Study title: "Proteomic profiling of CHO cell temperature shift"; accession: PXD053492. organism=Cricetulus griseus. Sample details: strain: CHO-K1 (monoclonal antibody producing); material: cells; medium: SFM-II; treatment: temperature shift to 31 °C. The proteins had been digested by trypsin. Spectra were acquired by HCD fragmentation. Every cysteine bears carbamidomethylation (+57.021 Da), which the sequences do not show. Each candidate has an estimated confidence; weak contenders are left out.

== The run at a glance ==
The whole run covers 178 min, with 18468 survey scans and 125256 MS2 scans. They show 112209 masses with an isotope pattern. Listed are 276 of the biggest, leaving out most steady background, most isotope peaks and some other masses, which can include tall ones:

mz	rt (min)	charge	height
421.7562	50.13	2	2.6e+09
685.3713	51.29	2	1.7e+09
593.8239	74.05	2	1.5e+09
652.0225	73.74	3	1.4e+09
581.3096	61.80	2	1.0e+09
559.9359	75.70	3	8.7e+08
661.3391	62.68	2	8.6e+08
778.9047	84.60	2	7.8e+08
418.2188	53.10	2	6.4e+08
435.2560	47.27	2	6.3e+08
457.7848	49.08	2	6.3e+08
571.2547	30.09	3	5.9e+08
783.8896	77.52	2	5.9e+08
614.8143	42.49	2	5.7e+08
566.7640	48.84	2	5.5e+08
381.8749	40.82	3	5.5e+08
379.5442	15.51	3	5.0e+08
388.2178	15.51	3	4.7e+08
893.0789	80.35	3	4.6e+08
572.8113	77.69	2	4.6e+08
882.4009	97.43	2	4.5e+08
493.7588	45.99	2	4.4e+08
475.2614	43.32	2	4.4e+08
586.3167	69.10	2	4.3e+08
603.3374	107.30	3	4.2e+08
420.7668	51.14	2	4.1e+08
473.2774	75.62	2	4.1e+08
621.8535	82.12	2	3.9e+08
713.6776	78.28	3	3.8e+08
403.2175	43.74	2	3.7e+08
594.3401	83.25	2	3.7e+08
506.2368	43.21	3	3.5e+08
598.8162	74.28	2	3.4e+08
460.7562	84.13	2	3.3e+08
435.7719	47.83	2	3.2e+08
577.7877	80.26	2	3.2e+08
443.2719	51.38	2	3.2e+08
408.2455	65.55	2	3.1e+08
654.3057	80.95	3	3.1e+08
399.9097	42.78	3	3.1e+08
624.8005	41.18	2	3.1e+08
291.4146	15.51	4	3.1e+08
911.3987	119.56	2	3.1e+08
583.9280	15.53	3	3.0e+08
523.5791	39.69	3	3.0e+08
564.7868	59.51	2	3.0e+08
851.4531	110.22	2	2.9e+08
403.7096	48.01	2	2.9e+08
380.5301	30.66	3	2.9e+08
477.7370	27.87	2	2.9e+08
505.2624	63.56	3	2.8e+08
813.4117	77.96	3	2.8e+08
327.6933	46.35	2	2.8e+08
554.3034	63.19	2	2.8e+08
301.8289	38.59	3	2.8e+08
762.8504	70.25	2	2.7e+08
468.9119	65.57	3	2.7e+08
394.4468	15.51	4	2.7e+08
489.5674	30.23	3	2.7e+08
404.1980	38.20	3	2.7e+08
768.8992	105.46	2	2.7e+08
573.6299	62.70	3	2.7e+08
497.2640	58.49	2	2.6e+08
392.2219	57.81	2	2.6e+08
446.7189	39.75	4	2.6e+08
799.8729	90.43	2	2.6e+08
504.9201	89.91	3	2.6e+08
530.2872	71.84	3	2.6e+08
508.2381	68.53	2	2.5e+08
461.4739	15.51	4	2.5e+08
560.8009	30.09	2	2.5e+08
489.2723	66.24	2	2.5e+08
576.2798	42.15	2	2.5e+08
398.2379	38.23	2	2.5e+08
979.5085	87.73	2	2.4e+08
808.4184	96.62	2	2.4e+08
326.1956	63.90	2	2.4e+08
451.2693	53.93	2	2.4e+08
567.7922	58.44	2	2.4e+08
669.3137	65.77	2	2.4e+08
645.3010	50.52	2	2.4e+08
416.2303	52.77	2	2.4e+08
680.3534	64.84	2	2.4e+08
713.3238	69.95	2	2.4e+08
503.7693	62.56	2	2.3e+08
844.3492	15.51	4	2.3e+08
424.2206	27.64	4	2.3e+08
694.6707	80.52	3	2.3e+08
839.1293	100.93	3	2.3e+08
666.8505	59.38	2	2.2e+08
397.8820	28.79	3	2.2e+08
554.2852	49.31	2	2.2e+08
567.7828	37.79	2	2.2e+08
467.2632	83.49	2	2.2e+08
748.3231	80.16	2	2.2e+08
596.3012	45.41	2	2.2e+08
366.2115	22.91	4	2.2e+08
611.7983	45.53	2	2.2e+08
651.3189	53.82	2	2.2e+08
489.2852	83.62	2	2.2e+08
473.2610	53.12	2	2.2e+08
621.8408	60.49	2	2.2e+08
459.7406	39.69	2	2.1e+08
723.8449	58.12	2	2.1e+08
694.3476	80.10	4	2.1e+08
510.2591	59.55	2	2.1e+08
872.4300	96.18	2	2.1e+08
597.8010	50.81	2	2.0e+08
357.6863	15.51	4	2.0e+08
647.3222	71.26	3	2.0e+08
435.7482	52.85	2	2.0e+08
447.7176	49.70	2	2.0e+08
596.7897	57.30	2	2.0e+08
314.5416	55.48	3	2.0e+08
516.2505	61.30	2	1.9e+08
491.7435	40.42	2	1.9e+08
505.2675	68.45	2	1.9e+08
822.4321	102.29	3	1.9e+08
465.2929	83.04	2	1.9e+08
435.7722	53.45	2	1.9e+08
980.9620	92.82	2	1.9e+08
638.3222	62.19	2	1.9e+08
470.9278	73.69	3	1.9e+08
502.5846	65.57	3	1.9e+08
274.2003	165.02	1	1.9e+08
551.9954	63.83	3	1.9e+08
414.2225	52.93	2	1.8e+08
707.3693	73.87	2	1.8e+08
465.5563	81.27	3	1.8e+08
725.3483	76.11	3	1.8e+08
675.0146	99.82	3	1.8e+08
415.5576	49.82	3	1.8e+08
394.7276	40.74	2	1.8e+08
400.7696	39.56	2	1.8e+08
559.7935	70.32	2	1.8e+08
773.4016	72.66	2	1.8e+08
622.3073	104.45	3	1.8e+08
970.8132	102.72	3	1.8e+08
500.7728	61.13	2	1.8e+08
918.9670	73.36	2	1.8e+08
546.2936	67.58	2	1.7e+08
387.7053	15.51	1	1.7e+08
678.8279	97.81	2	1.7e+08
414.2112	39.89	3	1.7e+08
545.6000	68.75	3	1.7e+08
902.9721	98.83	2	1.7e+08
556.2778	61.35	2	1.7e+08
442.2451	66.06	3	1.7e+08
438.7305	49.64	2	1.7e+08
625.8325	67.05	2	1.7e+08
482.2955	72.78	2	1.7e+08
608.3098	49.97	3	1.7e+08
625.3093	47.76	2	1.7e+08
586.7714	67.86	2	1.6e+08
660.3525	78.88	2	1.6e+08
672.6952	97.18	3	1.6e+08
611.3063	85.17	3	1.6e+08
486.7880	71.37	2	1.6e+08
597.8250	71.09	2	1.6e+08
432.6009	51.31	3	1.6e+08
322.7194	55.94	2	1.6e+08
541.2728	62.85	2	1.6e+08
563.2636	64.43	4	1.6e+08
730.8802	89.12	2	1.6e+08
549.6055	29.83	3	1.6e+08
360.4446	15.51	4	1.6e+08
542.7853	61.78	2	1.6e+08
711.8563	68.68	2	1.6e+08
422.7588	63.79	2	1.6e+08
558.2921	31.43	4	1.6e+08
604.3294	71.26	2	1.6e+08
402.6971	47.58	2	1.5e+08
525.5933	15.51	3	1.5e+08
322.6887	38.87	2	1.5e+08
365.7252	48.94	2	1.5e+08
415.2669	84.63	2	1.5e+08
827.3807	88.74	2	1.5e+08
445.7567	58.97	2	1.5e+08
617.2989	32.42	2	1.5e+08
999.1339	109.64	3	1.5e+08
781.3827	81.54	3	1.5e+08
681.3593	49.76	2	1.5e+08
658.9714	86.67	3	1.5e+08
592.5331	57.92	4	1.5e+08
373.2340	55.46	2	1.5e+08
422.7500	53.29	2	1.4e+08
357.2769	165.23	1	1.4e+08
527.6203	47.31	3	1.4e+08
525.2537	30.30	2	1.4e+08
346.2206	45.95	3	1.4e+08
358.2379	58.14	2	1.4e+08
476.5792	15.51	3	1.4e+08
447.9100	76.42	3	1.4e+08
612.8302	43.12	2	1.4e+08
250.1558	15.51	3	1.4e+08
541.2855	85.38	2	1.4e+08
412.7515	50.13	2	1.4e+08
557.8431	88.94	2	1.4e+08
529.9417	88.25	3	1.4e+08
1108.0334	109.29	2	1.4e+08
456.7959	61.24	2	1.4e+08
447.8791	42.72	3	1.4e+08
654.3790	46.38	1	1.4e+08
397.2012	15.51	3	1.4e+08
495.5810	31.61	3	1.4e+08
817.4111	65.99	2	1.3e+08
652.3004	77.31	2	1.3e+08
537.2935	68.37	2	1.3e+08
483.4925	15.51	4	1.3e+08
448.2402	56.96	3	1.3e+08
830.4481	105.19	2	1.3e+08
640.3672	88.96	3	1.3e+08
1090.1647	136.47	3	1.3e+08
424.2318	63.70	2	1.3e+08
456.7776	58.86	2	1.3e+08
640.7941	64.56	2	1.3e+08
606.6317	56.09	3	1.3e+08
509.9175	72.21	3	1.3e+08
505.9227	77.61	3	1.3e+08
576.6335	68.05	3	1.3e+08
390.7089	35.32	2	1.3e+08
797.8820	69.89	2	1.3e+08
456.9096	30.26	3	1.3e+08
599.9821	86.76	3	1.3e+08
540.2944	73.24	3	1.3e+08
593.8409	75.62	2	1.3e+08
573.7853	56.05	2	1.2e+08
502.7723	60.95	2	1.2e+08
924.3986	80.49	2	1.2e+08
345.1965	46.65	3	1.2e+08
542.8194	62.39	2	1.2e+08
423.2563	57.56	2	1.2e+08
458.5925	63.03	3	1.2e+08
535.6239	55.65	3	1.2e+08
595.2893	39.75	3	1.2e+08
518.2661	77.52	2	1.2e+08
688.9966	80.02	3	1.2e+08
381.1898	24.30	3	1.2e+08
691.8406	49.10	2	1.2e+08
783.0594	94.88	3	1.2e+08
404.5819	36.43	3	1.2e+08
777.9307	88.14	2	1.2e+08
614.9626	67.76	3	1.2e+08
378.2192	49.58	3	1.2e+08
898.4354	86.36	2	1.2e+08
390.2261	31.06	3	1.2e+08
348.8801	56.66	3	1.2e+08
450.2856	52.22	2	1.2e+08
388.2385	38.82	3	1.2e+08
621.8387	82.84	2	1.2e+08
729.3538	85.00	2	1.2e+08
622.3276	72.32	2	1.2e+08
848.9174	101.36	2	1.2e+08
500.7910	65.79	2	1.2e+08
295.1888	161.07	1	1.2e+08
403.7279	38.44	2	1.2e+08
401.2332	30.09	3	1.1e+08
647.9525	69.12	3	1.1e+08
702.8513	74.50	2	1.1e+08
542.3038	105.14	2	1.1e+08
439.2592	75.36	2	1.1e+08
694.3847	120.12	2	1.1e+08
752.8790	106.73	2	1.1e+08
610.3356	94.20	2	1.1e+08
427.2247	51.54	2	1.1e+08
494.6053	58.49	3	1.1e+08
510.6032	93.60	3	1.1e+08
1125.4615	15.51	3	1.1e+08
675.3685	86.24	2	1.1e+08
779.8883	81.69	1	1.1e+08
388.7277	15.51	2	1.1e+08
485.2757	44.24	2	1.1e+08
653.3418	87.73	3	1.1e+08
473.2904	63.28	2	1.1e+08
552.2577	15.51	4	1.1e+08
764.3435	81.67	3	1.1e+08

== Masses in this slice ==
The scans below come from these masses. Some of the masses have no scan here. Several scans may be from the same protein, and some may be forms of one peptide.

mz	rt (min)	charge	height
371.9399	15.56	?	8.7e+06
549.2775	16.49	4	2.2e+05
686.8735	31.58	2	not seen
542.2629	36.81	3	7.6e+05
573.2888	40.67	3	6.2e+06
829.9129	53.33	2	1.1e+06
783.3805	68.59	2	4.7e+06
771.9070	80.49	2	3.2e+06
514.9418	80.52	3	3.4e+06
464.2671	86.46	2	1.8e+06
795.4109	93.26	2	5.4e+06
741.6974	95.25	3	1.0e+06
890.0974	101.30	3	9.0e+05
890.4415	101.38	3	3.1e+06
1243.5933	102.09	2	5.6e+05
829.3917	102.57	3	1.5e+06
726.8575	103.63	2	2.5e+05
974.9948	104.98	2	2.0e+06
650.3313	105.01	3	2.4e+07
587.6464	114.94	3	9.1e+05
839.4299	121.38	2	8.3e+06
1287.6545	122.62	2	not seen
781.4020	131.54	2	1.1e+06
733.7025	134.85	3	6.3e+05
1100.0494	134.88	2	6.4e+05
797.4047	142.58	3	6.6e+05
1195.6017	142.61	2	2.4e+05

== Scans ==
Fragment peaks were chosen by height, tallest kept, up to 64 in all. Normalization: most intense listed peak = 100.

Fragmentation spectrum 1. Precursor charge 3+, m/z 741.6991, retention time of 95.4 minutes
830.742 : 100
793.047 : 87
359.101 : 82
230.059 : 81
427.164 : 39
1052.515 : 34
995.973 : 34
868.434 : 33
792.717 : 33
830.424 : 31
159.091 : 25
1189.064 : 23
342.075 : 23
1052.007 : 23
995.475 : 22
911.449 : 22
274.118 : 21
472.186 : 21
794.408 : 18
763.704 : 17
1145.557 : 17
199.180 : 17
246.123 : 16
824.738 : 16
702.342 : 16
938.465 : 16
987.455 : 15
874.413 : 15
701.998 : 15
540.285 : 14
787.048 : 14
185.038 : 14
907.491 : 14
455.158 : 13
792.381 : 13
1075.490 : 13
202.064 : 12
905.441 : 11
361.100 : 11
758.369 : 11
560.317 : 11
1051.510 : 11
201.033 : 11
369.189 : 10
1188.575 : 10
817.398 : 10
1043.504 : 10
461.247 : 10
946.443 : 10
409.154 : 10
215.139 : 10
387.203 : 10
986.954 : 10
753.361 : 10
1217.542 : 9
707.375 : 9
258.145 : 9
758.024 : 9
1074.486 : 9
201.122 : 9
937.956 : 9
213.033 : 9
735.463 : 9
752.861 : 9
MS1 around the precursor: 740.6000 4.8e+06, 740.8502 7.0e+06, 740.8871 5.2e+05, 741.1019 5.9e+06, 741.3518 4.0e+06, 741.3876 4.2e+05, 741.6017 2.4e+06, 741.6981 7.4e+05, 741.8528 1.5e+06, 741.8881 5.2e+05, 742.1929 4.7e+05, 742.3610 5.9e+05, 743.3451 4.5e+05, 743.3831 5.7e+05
Putative peptide: SDPSRETDDTLVLSFVGQTR
Confidence in the match: strong
Marked peaks:
- y(3)-NH3, 387.203
- y(4), 461.247
- y(5), 560.317
- y(6), 707.375
- y(7), 794.408
- y(8), 907.491
- b(11), 1217.542

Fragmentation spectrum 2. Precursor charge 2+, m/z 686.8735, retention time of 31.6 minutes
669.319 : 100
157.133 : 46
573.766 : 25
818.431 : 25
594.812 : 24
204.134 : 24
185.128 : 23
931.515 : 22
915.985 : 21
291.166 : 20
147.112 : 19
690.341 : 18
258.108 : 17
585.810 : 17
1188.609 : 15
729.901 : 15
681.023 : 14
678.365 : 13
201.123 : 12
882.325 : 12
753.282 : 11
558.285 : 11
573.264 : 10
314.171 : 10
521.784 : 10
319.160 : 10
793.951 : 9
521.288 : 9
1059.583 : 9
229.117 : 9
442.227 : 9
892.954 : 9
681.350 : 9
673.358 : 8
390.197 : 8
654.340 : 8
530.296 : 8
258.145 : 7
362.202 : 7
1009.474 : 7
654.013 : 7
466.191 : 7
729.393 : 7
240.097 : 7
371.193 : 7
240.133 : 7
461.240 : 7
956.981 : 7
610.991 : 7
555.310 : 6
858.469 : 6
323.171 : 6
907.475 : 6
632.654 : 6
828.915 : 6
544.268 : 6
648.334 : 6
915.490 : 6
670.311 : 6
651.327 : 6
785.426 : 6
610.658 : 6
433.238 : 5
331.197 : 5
Putative peptide: AIEQLKEQAASGK
Confidence in the match: very strong
Marked peaks:
- y(1), 147.112
- a(2), 157.133
- b(2), 185.128
- y(2), 204.134
- internal EQ-H2O, 240.097
- internal KE-H2O, 240.133
- internal EQ, 258.108
- internal KE, 258.145
- y(3), 291.166
- b(3), 314.171
- y(4), 362.202
- internal IEQ, 371.193
- y(5), 433.238
- b(4), 442.227
- y(10)-H2O^2, 521.288
- y(10)-NH3^2, 521.784
- y(10)^2, 530.296
- y(6)-NH3, 544.268
- b(5), 555.310
- y(11)-H2O^2, 585.810
- y(11)^2, 594.812
- prec-NH3^2, 678.365
- y(7), 690.341
- y(8), 818.431
- y(9), 931.515
- y(10), 1059.583
- y(11), 1188.609

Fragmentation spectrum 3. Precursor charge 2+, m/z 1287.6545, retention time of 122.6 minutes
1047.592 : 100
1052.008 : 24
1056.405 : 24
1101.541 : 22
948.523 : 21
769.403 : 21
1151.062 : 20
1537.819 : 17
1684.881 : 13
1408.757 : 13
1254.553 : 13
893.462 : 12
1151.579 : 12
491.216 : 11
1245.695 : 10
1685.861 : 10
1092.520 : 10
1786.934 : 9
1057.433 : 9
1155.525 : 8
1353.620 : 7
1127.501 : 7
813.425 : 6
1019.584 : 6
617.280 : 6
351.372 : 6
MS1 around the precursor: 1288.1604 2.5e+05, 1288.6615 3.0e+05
Putative peptide: RGPAPLNLEVPTYEFTSDDVVVVG
Confidence in the match: strong
Marked peaks:
- internal PTYE, 491.216
- b(14)^2, 769.403
- b(16)^2, 893.462
- b(9), 948.523
- b(10), 1047.592
- b(19)^2, 1052.008
- b(20)-H2O^2, 1092.520
- b(20)^2, 1101.541
- b(21)^2, 1151.062
- b(12), 1245.695
- b(13), 1408.757
- b(14), 1537.819
- b(15), 1684.881

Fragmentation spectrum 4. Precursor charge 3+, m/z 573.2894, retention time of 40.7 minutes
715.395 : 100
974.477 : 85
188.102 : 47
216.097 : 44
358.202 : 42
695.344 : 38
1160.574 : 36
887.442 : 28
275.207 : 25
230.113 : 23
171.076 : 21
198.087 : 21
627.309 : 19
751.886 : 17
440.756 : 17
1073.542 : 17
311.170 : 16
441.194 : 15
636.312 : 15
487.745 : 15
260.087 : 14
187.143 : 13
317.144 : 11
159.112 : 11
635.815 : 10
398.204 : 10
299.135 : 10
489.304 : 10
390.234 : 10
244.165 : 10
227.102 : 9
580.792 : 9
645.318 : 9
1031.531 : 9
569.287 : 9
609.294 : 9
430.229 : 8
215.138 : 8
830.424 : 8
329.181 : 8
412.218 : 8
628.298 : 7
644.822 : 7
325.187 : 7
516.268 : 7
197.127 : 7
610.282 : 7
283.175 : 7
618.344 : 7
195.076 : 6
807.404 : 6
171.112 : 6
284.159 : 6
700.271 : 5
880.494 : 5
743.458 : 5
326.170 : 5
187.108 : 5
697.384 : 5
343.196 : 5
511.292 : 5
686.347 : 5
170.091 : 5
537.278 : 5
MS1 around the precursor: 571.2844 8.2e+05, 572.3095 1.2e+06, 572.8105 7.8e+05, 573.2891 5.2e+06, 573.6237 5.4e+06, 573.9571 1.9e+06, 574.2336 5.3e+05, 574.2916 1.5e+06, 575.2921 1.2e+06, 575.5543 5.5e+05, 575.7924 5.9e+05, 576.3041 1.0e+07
Putative peptide: NTITQSVSGDPEVDKK
Confidence in the match: very strong
Marked peaks:
- y(3)-NH3^2, 187.108
- internal TI-CO, 187.143
- a(2), 188.102
- internal TI-H2O, 197.127
- b(2)-H2O, 198.087
- internal TI, 215.138
- b(2), 216.097
- internal PE, 227.102
- internal TQ, 230.113
- internal SGD, 260.087
- y(2), 275.207
- internal TQS-H2O, 299.135
- b(3)-H2O, 311.170
- internal TQS, 317.144
- internal ITQ-H2O, 325.187
- internal PEV, 326.170
- b(3), 329.181
- internal ITQ, 343.196
- y(6)^2, 358.202
- y(3), 390.234
- b(4)-H2O, 412.218
- b(4), 430.229
- internal DPEV, 441.194
- y(9)^2, 487.745
- y(4), 489.304
- y(10)^2, 537.278
- internal PEVDK, 569.287
- y(11)^2, 580.792
- y(5), 618.344
- b(6)-H2O, 627.309
- b(6)-NH3, 628.298
- y(12)-H2O^2, 635.815
- y(12)-NH3^2, 636.312
- y(12)^2, 644.822
- b(6), 645.318
- y(13)^2, 695.344
- y(6)-H2O, 697.384
- y(6), 715.395
- y(14)^2, 751.886
- y(7), 830.424
- y(8), 887.442
- y(9), 974.477
- y(10), 1073.542
- y(11), 1160.574

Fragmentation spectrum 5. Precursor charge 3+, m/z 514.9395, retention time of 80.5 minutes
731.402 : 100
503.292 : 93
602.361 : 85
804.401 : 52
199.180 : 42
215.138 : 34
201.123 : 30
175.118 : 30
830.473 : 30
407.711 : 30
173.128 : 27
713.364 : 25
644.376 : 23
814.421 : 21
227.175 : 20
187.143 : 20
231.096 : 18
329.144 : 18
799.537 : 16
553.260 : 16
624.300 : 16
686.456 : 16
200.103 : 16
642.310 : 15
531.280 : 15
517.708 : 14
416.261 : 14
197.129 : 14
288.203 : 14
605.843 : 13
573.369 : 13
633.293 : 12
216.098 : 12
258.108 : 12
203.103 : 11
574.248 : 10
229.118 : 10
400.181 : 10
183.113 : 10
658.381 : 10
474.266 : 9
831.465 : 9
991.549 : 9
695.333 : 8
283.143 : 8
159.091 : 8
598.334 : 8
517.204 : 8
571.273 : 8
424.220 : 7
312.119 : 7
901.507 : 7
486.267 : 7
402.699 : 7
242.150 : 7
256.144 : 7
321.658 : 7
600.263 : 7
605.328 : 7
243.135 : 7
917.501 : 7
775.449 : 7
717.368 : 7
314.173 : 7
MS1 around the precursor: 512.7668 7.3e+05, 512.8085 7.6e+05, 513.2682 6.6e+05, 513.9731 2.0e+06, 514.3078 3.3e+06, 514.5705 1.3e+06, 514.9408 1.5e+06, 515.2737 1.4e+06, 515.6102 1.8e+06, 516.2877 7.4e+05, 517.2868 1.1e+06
Putative peptide: EIAQEAAVEVSQLR
Confidence in the match: very strong
Marked peaks:
- y(1), 175.118
- internal AQ, 200.103
- internal VE-CO, 201.123
- a(2), 215.138
- internal SQ, 216.098
- internal VE, 229.118
- internal QL, 242.150
- b(2), 243.135
- internal QE, 258.108
- y(2), 288.203
- b(3), 314.173
- internal AQE, 329.144
- internal AQEA, 400.181
- y(3), 416.261
- b(4)-H2O, 424.220
- y(4)-NH3, 486.267
- y(4), 503.292
- b(5)-H2O, 553.260
- b(5), 571.273
- y(5), 602.361
- b(6)-H2O, 624.300
- b(6), 642.310
- b(7)-H2O, 695.333
- y(6), 731.402
- y(7), 830.473
- y(8), 901.507

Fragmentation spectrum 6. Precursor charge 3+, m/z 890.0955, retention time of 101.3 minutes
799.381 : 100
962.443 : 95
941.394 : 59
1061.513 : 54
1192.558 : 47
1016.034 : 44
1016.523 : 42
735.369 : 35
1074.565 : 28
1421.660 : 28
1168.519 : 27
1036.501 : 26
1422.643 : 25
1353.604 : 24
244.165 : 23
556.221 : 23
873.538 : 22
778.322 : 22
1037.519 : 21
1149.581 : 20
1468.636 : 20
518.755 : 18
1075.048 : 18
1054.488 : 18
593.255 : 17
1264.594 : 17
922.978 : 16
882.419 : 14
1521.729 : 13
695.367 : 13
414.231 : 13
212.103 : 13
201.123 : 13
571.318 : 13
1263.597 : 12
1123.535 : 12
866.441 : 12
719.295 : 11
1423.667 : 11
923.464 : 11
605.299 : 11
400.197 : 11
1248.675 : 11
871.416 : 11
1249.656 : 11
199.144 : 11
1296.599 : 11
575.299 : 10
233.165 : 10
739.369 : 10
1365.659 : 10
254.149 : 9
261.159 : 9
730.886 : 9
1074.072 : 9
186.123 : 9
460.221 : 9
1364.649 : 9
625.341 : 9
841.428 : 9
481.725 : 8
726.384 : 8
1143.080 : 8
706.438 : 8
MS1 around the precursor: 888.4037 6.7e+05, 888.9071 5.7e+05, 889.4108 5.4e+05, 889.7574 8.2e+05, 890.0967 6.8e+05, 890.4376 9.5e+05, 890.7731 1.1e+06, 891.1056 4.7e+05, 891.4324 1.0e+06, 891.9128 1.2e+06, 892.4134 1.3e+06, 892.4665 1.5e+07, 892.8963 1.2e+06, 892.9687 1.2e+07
Putative peptide: no reliable match

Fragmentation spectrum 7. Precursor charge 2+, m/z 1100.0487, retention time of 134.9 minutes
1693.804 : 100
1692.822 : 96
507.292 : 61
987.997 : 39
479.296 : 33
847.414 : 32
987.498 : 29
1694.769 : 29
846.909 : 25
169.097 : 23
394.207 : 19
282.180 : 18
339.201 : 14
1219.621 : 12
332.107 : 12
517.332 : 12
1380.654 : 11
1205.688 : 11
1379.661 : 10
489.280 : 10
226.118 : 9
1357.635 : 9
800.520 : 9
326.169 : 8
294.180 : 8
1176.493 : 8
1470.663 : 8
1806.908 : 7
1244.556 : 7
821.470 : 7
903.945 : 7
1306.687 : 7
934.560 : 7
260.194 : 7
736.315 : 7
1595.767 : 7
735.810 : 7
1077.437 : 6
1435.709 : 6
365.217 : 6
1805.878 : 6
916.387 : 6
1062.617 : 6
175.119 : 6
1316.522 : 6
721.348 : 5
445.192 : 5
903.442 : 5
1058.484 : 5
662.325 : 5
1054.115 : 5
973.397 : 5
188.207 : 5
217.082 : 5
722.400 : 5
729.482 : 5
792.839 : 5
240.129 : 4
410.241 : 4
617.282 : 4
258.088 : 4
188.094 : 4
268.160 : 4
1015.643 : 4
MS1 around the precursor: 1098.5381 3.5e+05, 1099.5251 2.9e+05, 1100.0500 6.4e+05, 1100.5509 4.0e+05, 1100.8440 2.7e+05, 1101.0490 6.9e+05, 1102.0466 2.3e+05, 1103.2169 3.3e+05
Putative peptide: GPAPALPCEEDFDALVSAVIK
Confidence in the match: very strong
Marked peaks:
- b(3), 226.118
- y(2), 260.194
- internal PAL, 282.180
- b(5), 394.207
- a(6), 479.296
- b(6)-H2O, 489.280
- b(6), 507.292
- y(5), 517.332
- y(7), 729.482
- y(8), 800.520
- y(15)^2, 846.909
- y(15)^2 M+1, 847.414
- y(16)^2, 903.442
- y(16)^2 M+1, 903.945
- y(18)^2, 987.498
- y(18)^2 M+1, 987.997
- y(10), 1062.617
- y(12), 1306.687
- y(13), 1435.709
- y(14), 1595.767
- y(15), 1692.822
- y(16), 1805.878

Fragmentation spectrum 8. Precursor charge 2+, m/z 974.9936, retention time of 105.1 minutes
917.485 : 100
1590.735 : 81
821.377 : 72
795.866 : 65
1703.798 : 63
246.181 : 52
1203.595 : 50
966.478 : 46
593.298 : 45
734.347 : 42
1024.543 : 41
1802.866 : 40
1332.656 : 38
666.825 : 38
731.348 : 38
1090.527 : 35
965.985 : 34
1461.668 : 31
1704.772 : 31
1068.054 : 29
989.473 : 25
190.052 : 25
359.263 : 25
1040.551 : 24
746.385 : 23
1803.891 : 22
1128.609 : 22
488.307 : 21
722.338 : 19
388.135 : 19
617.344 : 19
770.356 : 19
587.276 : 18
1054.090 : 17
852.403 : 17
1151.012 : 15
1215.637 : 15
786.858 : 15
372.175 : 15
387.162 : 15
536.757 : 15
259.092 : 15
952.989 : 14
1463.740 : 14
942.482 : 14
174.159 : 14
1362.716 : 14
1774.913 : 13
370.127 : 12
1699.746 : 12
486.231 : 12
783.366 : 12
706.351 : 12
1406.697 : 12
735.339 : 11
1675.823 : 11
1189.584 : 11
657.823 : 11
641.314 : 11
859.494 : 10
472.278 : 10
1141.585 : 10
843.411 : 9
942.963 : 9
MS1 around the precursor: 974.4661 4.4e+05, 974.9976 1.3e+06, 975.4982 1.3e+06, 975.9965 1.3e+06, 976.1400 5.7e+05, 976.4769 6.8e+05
Putative peptide: DRDVTFSPATIEEELVK
Confidence in the match: very strong
Marked peaks:
- y(2), 246.181
- internal EE, 259.092
- y(3), 359.263
- internal IEE, 372.175
- b(3), 387.162
- internal EEE, 388.135
- b(4), 486.231
- y(4), 488.307
- b(10)-H2O^2, 536.757
- b(5), 587.276
- b(11)-H2O^2, 593.298
- y(5), 617.344
- internal PATIEE, 641.314
- b(12)-H2O^2, 657.823
- b(12)^2, 666.825
- a(6), 706.351
- b(13)-H2O^2, 722.338
- b(13)^2, 731.348
- b(6), 734.347
- y(6), 746.385
- b(14)-H2O^2, 786.858
- b(14)^2, 795.866
- b(7), 821.377
- b(15)-H2O^2, 843.411
- b(15)^2, 852.403
- y(7), 859.494
- y(16)^2, 917.485
- prec-H2O^2, 965.985
- prec-NH3^2, 966.478
- b(9), 989.473
- b(10), 1090.527
- y(10), 1128.609
- b(11), 1203.595
- y(11), 1215.637
- b(12), 1332.656
- y(12), 1362.716
- b(13), 1461.668
- y(13), 1463.740
- b(14), 1590.735
- a(15), 1675.823
- b(15), 1703.798
- b(16), 1802.866

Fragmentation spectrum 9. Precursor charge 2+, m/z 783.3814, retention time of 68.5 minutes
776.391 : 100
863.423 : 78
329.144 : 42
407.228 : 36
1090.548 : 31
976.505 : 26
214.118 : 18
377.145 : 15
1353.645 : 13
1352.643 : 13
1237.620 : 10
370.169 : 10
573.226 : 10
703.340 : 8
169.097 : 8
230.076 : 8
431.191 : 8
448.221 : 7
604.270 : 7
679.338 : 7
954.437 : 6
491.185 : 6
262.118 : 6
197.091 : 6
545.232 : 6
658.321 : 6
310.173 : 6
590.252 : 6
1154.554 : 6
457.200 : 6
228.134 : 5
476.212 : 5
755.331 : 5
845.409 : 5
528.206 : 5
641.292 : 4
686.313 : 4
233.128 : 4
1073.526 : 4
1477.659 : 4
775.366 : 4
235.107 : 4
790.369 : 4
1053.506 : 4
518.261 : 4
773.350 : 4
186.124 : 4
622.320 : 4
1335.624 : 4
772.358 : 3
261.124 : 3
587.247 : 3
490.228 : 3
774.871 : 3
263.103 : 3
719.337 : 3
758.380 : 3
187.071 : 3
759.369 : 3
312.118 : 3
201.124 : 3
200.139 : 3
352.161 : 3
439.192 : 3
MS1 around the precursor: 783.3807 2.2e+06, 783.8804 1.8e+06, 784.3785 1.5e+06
Putative peptide: VNDFNLSPGSQPYK
Confidence in the match: very strong
Marked peaks:
- a(2), 186.124
- b(2)-NH3, 197.091
- internal NL-CO, 200.139
- internal LS, 201.124
- b(2), 214.118
- internal NL, 228.134
- internal ND, 230.076
- internal PY-CO, 233.128
- internal DF-CO, 235.107
- internal PY, 261.124
- internal FN, 262.118
- internal DF, 263.103
- y(2), 310.173
- b(3)-NH3, 312.118
- b(3), 329.144
- internal PGSQ, 370.169
- internal NDF, 377.145
- y(3), 407.228
- b(4), 476.212
- internal DFNL, 490.228
- internal NDFN, 491.185
- y(4)-NH3, 518.261
- b(5)-NH3, 573.226
- b(5), 590.252
- y(5), 622.320
- y(6), 679.338
- b(6)-NH3, 686.313
- b(6), 703.340
- y(7)-H2O, 758.380
- y(7)-NH3, 759.369
- b(7)-H2O, 772.358
- b(7)-NH3, 773.350
- prec-NH3^2, 774.871
- prec-NH3^2 M+1, 775.366
- y(7), 776.391
- b(7), 790.369
- y(8)-H2O, 845.409
- y(8), 863.423
- y(9), 976.505
- y(10)-NH3, 1073.526
- y(10), 1090.548
- y(11), 1237.620
- y(12)-NH3, 1335.624
- y(12), 1352.643
- y(12) M+1, 1353.645

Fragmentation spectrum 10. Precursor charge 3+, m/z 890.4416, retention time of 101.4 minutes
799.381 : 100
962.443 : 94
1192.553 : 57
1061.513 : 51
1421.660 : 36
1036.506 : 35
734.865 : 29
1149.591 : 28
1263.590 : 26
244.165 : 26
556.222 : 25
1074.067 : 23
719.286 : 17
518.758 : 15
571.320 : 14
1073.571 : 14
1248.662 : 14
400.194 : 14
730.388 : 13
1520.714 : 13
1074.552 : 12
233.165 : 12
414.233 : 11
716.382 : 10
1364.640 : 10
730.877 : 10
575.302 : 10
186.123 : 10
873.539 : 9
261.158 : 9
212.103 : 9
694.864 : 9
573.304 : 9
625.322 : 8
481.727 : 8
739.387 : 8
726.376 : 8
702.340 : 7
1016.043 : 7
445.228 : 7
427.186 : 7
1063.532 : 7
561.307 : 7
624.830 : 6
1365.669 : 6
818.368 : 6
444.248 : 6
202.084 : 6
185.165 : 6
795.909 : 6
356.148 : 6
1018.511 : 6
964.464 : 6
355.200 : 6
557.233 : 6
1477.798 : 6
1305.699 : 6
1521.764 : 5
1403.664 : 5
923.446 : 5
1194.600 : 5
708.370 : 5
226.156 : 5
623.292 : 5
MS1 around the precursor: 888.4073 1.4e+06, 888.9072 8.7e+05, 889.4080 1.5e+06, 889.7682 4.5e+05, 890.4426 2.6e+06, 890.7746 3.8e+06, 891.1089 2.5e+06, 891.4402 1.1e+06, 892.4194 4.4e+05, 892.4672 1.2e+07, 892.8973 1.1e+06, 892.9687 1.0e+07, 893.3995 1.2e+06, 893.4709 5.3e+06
Putative peptide: LGKDPNTYFIVGTAMVYPEEAEPK
Confidence in the match: very strong
Marked peaks:
- internal GK, 186.123
- internal PN, 212.103
- y(2)-H2O, 226.156
- internal FI-CO, 233.165
- y(2), 244.165
- internal FI, 261.158
- y(3)-H2O, 355.200
- y(7)^2, 400.194
- b(4), 414.233
- y(4), 444.248
- b(8)^2, 445.228
- y(8)^2, 481.727
- b(9)^2, 518.758
- internal PEEAE, 556.222
- b(10)^2, 575.302
- y(11)-H2O^2, 623.292
- b(11)^2, 624.830
- b(6), 625.322
- b(13)-H2O^2, 694.864
- b(7)-H2O, 708.370
- b(7), 726.376
- b(14)-H2O^2, 730.388
- b(14)-NH3^2, 730.877
- b(14)^2, 739.387
- b(15)-H2O^2, 795.909
- y(7), 799.381
- y(8), 962.443
- b(9), 1036.506
- y(9), 1061.513
- b(10), 1149.591
- y(10), 1192.553
- b(11), 1248.662
- y(11), 1263.590
- y(12), 1364.640
- y(13)-H2O, 1403.664
- y(13), 1421.660
- y(14), 1520.714

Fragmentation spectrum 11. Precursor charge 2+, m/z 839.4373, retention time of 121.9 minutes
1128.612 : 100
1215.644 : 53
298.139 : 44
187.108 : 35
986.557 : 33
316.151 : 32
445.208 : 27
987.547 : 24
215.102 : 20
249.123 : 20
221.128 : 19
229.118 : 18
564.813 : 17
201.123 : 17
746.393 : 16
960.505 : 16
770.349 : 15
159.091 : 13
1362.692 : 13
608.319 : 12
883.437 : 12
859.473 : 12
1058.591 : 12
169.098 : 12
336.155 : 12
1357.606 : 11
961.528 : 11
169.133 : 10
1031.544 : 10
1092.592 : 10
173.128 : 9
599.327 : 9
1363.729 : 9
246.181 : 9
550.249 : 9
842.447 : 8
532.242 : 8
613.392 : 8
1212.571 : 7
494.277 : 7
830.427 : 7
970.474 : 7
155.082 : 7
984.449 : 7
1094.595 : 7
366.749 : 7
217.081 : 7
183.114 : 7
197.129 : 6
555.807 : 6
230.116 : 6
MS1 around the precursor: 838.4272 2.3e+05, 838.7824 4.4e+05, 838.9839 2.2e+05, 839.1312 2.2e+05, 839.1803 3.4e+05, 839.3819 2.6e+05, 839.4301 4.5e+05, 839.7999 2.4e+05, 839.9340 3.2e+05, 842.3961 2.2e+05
Compared with scan 8, this peptide measures about 271.11 Da lighter. Shared peaks include scan 8's y(2), y(6), y(10), y(11) and y(12).
Putative peptide: DVTFSPATIEEELVK
Confidence in the match: strong
Marked peaks:
- internal PA, 169.098
- internal VT-CO, 173.128
- internal VT-H2O, 183.114
- a(2), 187.108
- internal VT, 201.123
- b(2), 215.102
- internal TF-CO, 221.128
- y(2), 246.181
- internal TF, 249.123
- b(3)-H2O, 298.139
- b(3), 316.151
- internal TFS, 336.155
- b(4)-H2O, 445.208
- b(5)-H2O, 532.242
- b(5), 550.249
- y(10)-H2O^2, 555.807
- y(10)^2, 564.813
- y(11)-H2O^2, 599.327
- y(11)^2, 608.319
- y(6), 746.393
- prec-H2O^2, 830.427
- y(7)-NH3, 842.447
- y(7), 859.473
- y(9), 1031.544
- y(10), 1128.612
- y(11), 1215.644
- y(12), 1362.692

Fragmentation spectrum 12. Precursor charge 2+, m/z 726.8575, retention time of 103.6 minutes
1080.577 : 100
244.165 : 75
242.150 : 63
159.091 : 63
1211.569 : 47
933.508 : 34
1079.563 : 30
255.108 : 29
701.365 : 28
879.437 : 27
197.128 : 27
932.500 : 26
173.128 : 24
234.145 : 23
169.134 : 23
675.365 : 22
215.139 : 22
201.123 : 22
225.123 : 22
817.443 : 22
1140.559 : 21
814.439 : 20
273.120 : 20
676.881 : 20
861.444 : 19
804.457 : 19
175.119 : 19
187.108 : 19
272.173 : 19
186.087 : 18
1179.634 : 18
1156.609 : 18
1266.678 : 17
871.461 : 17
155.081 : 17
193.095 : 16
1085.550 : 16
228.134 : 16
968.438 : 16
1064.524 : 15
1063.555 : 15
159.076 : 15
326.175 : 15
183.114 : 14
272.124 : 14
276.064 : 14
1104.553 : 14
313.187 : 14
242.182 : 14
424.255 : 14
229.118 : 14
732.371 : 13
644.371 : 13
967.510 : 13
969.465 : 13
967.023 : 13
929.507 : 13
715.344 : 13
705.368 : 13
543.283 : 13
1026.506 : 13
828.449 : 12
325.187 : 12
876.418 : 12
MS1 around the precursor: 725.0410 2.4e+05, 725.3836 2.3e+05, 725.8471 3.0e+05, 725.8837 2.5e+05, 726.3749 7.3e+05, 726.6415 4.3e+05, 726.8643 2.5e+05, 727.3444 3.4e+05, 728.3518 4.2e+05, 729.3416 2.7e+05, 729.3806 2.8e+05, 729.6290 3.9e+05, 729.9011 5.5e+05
Putative peptide: LQANFFEMDIPK
Confidence in the match: very strong
Marked peaks:
- b(2)-NH3, 225.123
- b(2), 242.150
- y(2), 244.165
- b(3), 313.187
- internal DIP, 326.175
- y(6)-NH3, 715.344
- y(6), 732.371
- y(7), 879.437
- y(8), 1026.506
- y(9), 1140.559
- y(10), 1211.569

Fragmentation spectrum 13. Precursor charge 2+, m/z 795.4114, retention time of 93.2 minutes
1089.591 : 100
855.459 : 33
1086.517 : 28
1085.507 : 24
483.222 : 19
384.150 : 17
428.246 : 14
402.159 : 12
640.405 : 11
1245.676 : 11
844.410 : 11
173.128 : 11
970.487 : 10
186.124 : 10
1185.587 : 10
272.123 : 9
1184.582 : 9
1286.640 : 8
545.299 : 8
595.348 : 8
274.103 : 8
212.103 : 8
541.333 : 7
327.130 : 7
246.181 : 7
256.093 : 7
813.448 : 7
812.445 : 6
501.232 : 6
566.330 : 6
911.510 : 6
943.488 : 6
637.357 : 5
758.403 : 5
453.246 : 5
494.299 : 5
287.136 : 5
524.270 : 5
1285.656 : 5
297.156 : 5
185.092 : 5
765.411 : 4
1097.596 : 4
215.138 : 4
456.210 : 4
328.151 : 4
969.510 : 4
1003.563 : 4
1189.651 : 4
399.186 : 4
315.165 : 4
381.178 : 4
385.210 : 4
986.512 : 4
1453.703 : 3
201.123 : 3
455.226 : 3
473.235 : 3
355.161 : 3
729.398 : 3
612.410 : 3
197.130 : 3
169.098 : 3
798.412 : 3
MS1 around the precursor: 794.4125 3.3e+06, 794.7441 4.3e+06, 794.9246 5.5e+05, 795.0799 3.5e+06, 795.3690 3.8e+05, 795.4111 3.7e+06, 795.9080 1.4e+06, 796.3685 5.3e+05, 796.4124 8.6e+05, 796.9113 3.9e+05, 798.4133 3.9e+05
Putative peptide: DGTAGVPNLQLYDVK
Confidence in the match: very strong
Marked peaks:
- y(2), 246.181
- b(3)-H2O, 256.093
- b(3), 274.103
- internal GTAG, 287.136
- b(4)-H2O, 327.130
- b(5)-H2O, 384.150
- b(5), 402.159
- internal PNLQ, 453.246
- a(6), 473.235
- b(6)-H2O, 483.222
- b(6), 501.232
- y(4), 524.270
- y(9)^2, 545.299
- internal PNLQL, 566.330
- y(5), 637.357
- y(6), 765.411
- y(9), 1089.591
- y(11), 1245.676

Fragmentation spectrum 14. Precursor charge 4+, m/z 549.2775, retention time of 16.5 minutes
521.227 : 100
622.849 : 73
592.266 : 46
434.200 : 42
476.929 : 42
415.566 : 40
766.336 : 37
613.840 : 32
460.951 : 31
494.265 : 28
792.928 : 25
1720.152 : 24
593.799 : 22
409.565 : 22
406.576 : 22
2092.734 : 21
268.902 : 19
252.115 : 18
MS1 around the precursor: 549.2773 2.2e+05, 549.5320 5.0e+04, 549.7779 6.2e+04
Putative peptide: RKPPVSQVHSQPSSSASGSDR
Confidence in the match: strong
Marked peaks:
- y(5)-H2O^2, 252.115
- b(11)^3, 415.566
- y(4), 434.200
- b(13)^3, 476.929
- y(5), 521.227
- y(6), 592.266
- b(11)-H2O^2, 613.840
- b(11)^2, 622.849
- y(8), 766.336
- b(15)-H2O^2, 792.928

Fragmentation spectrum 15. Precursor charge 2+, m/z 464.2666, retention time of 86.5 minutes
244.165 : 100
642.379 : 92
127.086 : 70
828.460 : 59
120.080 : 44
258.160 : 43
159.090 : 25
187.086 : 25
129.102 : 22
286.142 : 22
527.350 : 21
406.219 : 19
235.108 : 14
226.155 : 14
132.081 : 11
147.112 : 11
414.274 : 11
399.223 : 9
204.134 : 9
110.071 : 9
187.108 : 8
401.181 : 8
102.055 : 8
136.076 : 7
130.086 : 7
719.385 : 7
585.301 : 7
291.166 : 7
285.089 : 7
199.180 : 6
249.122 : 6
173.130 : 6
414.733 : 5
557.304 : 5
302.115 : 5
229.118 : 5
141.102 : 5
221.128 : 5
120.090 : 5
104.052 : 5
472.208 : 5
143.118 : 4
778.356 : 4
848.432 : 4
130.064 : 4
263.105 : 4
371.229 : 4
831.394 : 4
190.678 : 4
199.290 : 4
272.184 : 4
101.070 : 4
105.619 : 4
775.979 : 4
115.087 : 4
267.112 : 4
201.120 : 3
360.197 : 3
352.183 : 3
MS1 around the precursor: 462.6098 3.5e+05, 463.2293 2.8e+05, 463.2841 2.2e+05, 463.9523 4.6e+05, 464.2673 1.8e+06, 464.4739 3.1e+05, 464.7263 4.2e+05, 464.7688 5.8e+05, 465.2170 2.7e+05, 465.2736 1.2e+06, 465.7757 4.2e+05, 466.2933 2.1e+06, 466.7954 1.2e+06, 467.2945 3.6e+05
Putative peptide: VWDLGLPK
Confidence in the match: very strong
Marked peaks:
- y(1)-H2O, 129.102
- y(1)-NH3, 130.086
- y(1), 147.112
- imm W, 159.090
- y(2)-H2O, 226.155
- internal DL, 229.118
- y(2), 244.165
- a(2), 258.160
- internal WD, 302.115
- internal DLGL, 399.223
- b(3), 401.181
- y(7)-NH3^2, 406.219
- y(4), 414.274
- y(7)^2, 414.733
- y(5), 527.350
- y(6), 642.379
- y(7), 828.460

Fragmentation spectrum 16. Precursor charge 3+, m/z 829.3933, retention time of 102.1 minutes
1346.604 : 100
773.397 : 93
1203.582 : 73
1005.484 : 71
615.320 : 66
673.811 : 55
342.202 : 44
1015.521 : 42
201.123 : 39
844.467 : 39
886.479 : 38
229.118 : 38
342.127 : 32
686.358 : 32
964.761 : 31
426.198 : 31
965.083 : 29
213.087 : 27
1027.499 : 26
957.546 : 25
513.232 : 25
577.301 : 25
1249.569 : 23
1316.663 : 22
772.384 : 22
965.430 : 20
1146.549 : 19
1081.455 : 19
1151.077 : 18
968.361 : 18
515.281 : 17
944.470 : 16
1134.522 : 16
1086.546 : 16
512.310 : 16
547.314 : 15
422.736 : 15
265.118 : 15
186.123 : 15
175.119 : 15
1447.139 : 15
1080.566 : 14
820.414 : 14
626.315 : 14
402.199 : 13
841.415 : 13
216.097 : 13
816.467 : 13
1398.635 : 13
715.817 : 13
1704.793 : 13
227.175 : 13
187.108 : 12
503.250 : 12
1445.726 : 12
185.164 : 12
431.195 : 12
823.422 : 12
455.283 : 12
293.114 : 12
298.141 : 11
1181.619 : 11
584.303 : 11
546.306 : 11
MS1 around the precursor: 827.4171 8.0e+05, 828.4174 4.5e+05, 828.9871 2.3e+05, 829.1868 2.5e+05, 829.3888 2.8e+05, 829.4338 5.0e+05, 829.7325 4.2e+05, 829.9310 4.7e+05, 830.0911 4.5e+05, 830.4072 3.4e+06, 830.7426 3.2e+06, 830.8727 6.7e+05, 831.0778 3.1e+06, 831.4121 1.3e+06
Putative peptide: SVSQISPAAADLPDEPDFDEAALK
Confidence in the match: strong
Marked peaks:
- b(2), 187.108
- internal PDE, 342.127
- b(4), 402.199
- internal PAAAD, 426.198
- y(9)^2, 503.250
- b(5), 515.281
- b(6)-H2O, 584.303
- y(12)^2, 673.811
- b(9)-H2O, 823.422
- y(9), 1005.484
- b(11), 1027.499
- y(10), 1134.522
- y(11), 1249.569
- y(12), 1346.604

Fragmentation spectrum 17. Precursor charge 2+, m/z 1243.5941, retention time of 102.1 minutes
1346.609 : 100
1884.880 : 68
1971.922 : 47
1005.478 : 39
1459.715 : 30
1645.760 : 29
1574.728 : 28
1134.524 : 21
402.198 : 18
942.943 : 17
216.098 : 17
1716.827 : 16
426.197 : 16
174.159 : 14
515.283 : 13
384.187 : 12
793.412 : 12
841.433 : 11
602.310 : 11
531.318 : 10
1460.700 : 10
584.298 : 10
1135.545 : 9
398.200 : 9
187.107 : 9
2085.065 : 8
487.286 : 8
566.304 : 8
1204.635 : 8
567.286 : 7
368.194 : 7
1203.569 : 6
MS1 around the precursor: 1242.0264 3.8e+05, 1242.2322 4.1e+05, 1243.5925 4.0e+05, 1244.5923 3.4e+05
Same neutral mass as scan 16, at another charge and at about the same time. Recurring here: that scan's b(2), b(4), b(5), y(9), y(10) and y(12).
Putative peptide: SVSQISPAAADLPDEPDFDEAALK
Confidence in the match: very strong
Marked peaks:
- b(2), 187.107
- internal SQ, 216.098
- b(4)-H2O, 384.187
- b(4), 402.198
- internal PAAAD, 426.197
- a(5), 487.286
- b(5), 515.283
- y(5), 531.318
- b(6)-H2O, 584.298
- b(6), 602.310
- y(7), 793.412
- b(9), 841.433
- y(18)^2, 942.943
- y(9), 1005.478
- y(10), 1134.524
- y(12), 1346.609
- y(13), 1459.715
- y(14), 1574.728
- y(15), 1645.760
- y(16), 1716.827
- y(18), 1884.880
- y(19), 1971.922

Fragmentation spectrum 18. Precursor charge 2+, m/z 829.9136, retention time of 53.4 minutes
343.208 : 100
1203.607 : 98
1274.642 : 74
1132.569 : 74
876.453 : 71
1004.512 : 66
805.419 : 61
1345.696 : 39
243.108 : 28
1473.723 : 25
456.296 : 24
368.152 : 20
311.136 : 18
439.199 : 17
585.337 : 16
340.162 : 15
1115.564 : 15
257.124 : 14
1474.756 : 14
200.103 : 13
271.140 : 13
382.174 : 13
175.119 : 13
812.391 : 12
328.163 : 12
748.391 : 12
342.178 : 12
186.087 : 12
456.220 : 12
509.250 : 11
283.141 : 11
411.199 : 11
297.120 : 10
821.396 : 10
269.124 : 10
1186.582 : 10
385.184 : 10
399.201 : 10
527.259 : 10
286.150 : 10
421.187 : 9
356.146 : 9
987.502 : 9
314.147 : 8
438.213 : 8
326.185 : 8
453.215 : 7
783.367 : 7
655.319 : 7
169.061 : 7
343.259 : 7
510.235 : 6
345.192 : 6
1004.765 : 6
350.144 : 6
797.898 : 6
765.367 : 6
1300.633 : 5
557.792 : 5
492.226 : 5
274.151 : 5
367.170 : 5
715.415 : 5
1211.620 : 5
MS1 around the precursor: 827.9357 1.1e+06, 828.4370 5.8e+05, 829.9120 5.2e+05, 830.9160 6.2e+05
Putative peptide: GQGAAAAQQAGYEIPAR
Confidence in the match: very strong
Marked peaks:
- b(2)-NH3, 169.061
- y(1), 175.119
- b(2), 186.087
- internal AQ, 200.103
- b(3), 243.108
- internal QQ, 257.124
- internal AAQ, 271.140
- a(4), 286.150
- b(4)-NH3, 297.120
- b(4), 314.147
- y(3)-NH3, 326.185
- internal AQQ, 328.163
- internal AAAQ, 342.178
- y(3), 343.208
- b(5)-H2O, 367.170
- b(5)-NH3, 368.152
- b(5), 385.184
- internal AAQQ, 399.201
- b(6)-H2O, 438.213
- b(6)-NH3, 439.199
- b(6), 456.220
- y(4), 456.296
- b(7)-H2O, 509.250
- b(7)-NH3, 510.235
- b(7), 527.259
- y(10)-H2O^2, 557.792
- y(5), 585.337
- b(8), 655.319
- y(6), 748.391
- b(9)-H2O, 765.367
- b(9), 783.367
- y(7), 805.419
- prec-NH3^2, 821.396
- y(8), 876.453
- y(9)-NH3, 987.502
- y(9), 1004.512
- y(10)-NH3, 1115.564
- y(10), 1132.569
- y(11)-NH3, 1186.582
- y(11), 1203.607
- y(12), 1274.642
- y(13), 1345.696
- y(15), 1473.723

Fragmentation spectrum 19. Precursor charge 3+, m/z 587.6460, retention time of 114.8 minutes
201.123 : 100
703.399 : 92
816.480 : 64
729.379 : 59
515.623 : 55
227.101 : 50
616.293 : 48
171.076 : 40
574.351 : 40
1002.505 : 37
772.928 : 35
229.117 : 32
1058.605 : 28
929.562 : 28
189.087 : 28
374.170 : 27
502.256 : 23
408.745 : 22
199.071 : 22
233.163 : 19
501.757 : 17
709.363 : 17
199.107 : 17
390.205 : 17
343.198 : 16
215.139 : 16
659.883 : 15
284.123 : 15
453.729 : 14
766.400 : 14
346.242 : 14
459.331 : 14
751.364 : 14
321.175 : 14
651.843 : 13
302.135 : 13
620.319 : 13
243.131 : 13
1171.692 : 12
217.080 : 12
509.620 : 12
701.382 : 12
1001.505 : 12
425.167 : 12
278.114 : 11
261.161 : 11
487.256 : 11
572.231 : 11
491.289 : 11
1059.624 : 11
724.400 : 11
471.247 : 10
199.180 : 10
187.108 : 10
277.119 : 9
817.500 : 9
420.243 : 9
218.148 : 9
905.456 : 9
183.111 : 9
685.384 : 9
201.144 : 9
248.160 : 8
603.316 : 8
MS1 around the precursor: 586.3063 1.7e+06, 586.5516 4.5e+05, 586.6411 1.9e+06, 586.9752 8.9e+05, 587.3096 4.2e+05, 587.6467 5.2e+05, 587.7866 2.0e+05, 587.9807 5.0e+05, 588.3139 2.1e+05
Putative peptide: ESPEFLELIEDLKAK
Confidence in the match: very strong
Marked peaks:
- a(2), 189.087
- b(2)-H2O, 199.071
- internal PE-CO, 199.107
- y(2)-NH3, 201.123
- internal LE-CO, 215.139
- b(2), 217.080
- y(2), 218.148
- internal PE, 227.101
- internal DL, 229.117
- internal LE, 243.131
- internal EF, 277.119
- y(6)-H2O^2, 343.198
- y(3), 346.242
- internal PEF, 374.170
- y(7)^2, 408.745
- b(4)-H2O, 425.167
- y(4), 459.331
- internal PEFL, 487.256
- y(13)^3, 515.623
- b(5)-H2O, 572.231
- y(5), 574.351
- internal PEFLE, 616.293
- y(11)^2, 659.883
- y(6)-H2O, 685.384
- y(6), 703.399
- y(12)^2, 724.400
- internal PEFLEL, 729.379
- y(13)^2, 772.928
- y(7), 816.480
- y(8), 929.562
- y(9), 1058.605
- y(10), 1171.692

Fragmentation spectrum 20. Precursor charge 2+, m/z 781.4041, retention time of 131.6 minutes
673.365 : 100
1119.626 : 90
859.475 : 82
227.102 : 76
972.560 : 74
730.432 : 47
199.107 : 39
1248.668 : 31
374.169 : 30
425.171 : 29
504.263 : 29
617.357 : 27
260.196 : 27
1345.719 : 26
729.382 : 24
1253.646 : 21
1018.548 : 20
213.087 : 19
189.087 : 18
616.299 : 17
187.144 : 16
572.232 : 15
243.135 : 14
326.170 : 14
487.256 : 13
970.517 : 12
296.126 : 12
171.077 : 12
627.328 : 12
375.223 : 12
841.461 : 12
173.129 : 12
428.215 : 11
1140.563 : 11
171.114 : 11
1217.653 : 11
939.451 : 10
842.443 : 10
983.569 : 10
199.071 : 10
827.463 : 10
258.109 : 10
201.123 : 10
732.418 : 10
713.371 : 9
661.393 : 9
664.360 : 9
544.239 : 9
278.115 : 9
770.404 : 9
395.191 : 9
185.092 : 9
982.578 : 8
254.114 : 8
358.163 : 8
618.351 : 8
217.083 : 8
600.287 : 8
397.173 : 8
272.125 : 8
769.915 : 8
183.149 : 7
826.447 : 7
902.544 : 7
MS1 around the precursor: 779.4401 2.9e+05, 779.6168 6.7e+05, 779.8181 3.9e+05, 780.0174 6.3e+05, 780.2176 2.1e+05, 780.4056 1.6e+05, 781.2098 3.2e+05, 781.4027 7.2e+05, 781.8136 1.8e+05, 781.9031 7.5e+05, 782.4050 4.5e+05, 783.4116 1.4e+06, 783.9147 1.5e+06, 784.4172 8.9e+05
Against scan 19, the neutral mass is about 199.12 Da lighter. Shared peaks include that scan's b(2). Shifted by that mass, divided by the ion's charge: that scan's y(5) to 375.223 (y(3) here), y(8) to 730.432 (y(6) here), y(9) to 859.475 (y(7) here), y(10) to 972.560 (y(8) here), y(13)^2 to 673.365 (y(11)^2 here).
Putative peptide: ESPEFLELIEDLK
Confidence in the match: very strong
Marked peaks:
- internal SP, 185.092
- a(2), 189.087
- b(2)-H2O, 199.071
- internal PE-CO, 199.107
- b(2), 217.083
- internal PE, 227.102
- internal LE, 243.135
- y(2), 260.196
- b(3)-H2O, 296.126
- internal IED, 358.163
- internal PEF, 374.169
- y(3), 375.223
- internal PEFL, 487.256
- y(4), 504.263
- b(5)-H2O, 572.232
- internal PEFLE, 616.299
- y(11)-H2O^2, 664.360
- y(11)^2, 673.365
- internal PEFLEL, 729.382
- y(6), 730.432
- y(7)-H2O, 841.461
- y(7)-NH3, 842.443
- y(7), 859.475
- y(8), 972.560
- y(9), 1119.626
- y(10), 1248.668
- y(11), 1345.719

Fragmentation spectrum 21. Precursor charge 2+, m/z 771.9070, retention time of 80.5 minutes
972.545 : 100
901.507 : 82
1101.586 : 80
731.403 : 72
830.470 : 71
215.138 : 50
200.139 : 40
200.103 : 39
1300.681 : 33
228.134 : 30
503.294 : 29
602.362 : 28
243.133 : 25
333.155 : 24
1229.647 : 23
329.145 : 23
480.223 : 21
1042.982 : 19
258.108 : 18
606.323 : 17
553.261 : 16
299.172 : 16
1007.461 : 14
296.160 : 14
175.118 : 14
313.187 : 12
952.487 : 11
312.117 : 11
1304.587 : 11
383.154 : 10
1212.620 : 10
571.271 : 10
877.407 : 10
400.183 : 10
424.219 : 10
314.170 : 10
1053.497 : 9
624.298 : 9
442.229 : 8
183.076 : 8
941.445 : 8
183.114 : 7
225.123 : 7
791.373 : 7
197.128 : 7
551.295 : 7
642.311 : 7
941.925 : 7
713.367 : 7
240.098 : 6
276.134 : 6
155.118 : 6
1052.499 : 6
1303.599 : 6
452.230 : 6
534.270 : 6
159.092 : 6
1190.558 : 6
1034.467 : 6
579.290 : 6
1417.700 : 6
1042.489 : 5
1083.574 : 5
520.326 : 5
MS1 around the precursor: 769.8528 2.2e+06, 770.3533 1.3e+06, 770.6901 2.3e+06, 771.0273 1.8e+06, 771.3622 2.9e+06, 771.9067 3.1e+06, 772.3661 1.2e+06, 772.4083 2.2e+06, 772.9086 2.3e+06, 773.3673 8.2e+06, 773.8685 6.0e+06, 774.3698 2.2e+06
The same neutral mass as scan 5, at another charge and at about the same time. Recurring here: scan 5's b(5), b(6), y(1), y(4), y(5), y(6), y(7) and y(8).
Putative peptide: EIAQEAAVEVSQLR
Confidence in the match: very strong
Marked peaks:
- y(1), 175.118
- internal AQ, 200.103
- a(2), 215.138
- b(2)-H2O, 225.123
- internal QE-H2O, 240.098
- b(2), 243.133
- internal QE, 258.108
- b(3)-H2O, 296.160
- internal IAQ, 313.187
- b(3), 314.170
- internal AQE, 329.145
- internal AQEA, 400.183
- b(4)-H2O, 424.219
- b(4), 442.229
- y(4), 503.294
- y(10)^2, 551.295
- b(5)-H2O, 553.261
- b(5), 571.271
- y(5), 602.362
- y(11)-H2O^2, 606.323
- b(6)-H2O, 624.298
- b(6), 642.311
- y(6), 731.403
- y(7), 830.470
- y(8), 901.507
- y(9), 972.545
- y(10)-H2O, 1083.574
- y(10), 1101.586
- y(11)-NH3, 1212.620
- y(11), 1229.647
- y(12), 1300.681

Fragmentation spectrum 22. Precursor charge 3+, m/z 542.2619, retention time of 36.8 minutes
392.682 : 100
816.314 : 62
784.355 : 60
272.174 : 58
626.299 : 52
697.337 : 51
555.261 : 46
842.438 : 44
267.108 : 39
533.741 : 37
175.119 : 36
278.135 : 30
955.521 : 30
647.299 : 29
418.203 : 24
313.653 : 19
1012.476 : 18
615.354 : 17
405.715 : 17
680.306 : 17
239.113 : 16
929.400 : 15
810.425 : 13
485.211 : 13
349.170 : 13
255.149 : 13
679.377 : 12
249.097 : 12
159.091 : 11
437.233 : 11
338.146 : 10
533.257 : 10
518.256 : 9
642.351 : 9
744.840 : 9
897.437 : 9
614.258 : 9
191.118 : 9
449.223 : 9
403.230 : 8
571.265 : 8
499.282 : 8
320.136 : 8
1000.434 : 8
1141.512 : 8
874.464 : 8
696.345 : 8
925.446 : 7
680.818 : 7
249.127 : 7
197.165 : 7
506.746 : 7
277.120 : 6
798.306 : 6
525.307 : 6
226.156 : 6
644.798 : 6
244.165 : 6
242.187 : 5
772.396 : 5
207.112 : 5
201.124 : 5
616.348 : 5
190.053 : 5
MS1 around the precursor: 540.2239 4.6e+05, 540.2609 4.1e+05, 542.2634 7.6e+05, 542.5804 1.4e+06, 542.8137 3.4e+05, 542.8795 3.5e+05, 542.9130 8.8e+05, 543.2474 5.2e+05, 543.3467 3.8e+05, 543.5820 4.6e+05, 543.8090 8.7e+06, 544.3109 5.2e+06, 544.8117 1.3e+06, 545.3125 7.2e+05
Putative peptide: QEIIEDLSYMVRE
Confidence in the match: strong
Marked peaks:
- y(5)^2, 349.170
- y(6)^2, 392.682
- y(3), 403.230
- y(7)^2, 449.223
- y(8)^2, 506.746
- y(9)^2, 571.265
- y(5)-NH3, 680.306
- y(5), 697.337
- y(6), 784.355
- y(7), 897.437
- y(8), 1012.476
- y(9), 1141.512

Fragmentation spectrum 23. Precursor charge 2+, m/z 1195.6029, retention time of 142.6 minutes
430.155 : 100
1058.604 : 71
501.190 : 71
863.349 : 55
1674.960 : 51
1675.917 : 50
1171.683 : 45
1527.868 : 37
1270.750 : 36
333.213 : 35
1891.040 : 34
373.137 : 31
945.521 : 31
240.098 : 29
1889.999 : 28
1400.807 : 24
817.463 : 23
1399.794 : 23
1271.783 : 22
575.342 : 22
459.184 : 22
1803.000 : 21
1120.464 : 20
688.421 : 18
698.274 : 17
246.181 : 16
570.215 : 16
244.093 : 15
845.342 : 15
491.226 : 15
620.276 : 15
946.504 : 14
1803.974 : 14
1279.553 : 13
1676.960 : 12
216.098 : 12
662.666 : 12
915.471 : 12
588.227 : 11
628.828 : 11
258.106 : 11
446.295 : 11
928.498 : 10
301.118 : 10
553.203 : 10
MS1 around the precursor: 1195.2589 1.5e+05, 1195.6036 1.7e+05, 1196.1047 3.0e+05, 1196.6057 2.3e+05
Putative peptide: [Acetyl]-SQDGASQFQEVILQELELSVK
Confidence in the match: very strong
Marked peaks:
- internal SQ, 216.098
- b(2)-H2O, 240.098
- internal QD, 244.093
- y(2), 246.181
- b(2), 258.106
- y(3), 333.213
- b(3), 373.137
- b(4), 430.155
- y(4), 446.295
- internal SQFQ, 491.226
- b(5), 501.190
- b(6)-H2O, 570.215
- y(5), 575.342
- b(6), 588.227
- y(6), 688.421
- b(7)-H2O, 698.274
- y(7), 817.463
- b(8)-H2O, 845.342
- b(8), 863.349
- y(8)-NH3, 928.498
- y(8), 945.521
- y(9), 1058.604
- b(10), 1120.464
- y(10), 1171.683
- y(11), 1270.750
- y(12), 1399.794
- y(12) M+1, 1400.807
- y(13), 1527.868
- y(14), 1674.960
- y(15), 1803.000
- y(16), 1889.999

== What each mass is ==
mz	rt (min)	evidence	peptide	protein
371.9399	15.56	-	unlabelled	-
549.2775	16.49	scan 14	RKPPVSQVHSQPSSSASGSDR	Ighmbp2
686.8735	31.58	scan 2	AIEQLKEQAASGK	Eif2a
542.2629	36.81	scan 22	QEIIEDLSYMVRE	a variant or close relative of Ago2
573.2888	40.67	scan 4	NTITQSVSGDPEVDKK	Eif2a
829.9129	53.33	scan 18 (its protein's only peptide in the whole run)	GQGAAAAQQAGYEIPAR	Kinesin light chain (A0A061IMU2) (rests on one peptide)
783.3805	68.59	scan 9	VNDFNLSPGSQPYK	Eif2a
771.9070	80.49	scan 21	EIAQEAAVEVSQLR	Cytochrome b-c1 complex subunit Rieske, mitochondrial (A0A8C2LKR8)
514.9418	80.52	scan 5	EIAQEAAVEVSQLR	Cytochrome b-c1 complex subunit Rieske, mitochondrial (A0A8C2LKR8)
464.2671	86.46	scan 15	VWDLGLPK	Cdkn1a
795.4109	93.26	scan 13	DGTAGVPNLQLYDVK	Eif2a
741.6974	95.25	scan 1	SDPSRETDDTLVLSFVGQTR	Ddb1
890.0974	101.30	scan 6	unlabelled	-
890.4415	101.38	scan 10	LGKDPNTYFIVGTAMVYPEEAEPK	Ddb1
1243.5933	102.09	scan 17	SVSQISPAAADLPDEPDFDEAALK	Utp3
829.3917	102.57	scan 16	SVSQISPAAADLPDEPDFDEAALK	Utp3
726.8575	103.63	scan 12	LQANFFEMDIPK	Ago2
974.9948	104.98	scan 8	DRDVTFSPATIEEELVK	Mesencephalic astrocyte-derived neurotrophic factor (G3H8A8)
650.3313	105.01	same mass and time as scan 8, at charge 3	DRDVTFSPATIEEELVK	Mesencephalic astrocyte-derived neurotrophic factor (G3H8A8)
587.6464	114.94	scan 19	ESPEFLELIEDLKAK	Utp3
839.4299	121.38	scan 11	DVTFSPATIEEELVK	Mesencephalic astrocyte-derived neurotrophic factor (G3H8A8)
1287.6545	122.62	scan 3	RGPAPLNLEVPTYEFTSDDVVVVG	Cytochrome b-c1 complex subunit Rieske, mitochondrial (A0A8C2LKR8)
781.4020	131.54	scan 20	ESPEFLELIEDLK	Utp3
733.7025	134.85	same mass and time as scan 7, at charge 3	GPAPALPCEEDFDALVSAVIK	Ighmbp2
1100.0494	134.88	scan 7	GPAPALPCEEDFDALVSAVIK	Ighmbp2
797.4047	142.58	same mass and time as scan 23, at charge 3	[Acetyl]-SQDGASQFQEVILQELELSVK	UGP2
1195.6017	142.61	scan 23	[Acetyl]-SQDGASQFQEVILQELELSVK	UGP2

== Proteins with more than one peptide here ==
- Scans 1 and 10: 2 peptides of DNA damage-binding protein 1 (Ddb1, A0A9J7FL88). These scans cover residues 427-446 and 833-856 of its 1152 residues.
- Scans 2, 4, 9 and 13: 4 peptides of Eukaryotic translation initiation factor 2A (Eif2a, A0A8C2MH21). These scans cover residues 111-125, 180-193, 528-543 and 553-565 of its 592 residues.
- Scans 3, 5 and 21: 2 peptides of Cytochrome b-c1 complex subunit Rieske, mitochondrial (LOC100759002, A0A8C2LKR8). These scans cover residues 183-196 and 251-274 of its 274 residues.
- Scans 7 and 14: 2 peptides of DNA-binding protein SMUBP-2 (Ighmbp2, G3IEZ7). These scans cover residues 693-713 and 864-884 of its 987 residues.
- Scans 8 and 11: 2 peptides of Mesencephalic astrocyte-derived neurotrophic factor (I79_006608, G3H8A8). These scans cover residues 81-97 of its 217 residues.
- Scans 12 and 22: 2 peptides of Protein argonaute-2 (Ago2, A0A9J7GUR3) or of its close relatives.
- Scans 16, 17, 19 and 20: 3 peptides of Something about silencing protein 10 (Utp3, A0A061IKI3). These scans cover residues 222-236 and 350-373 of its 475 residues.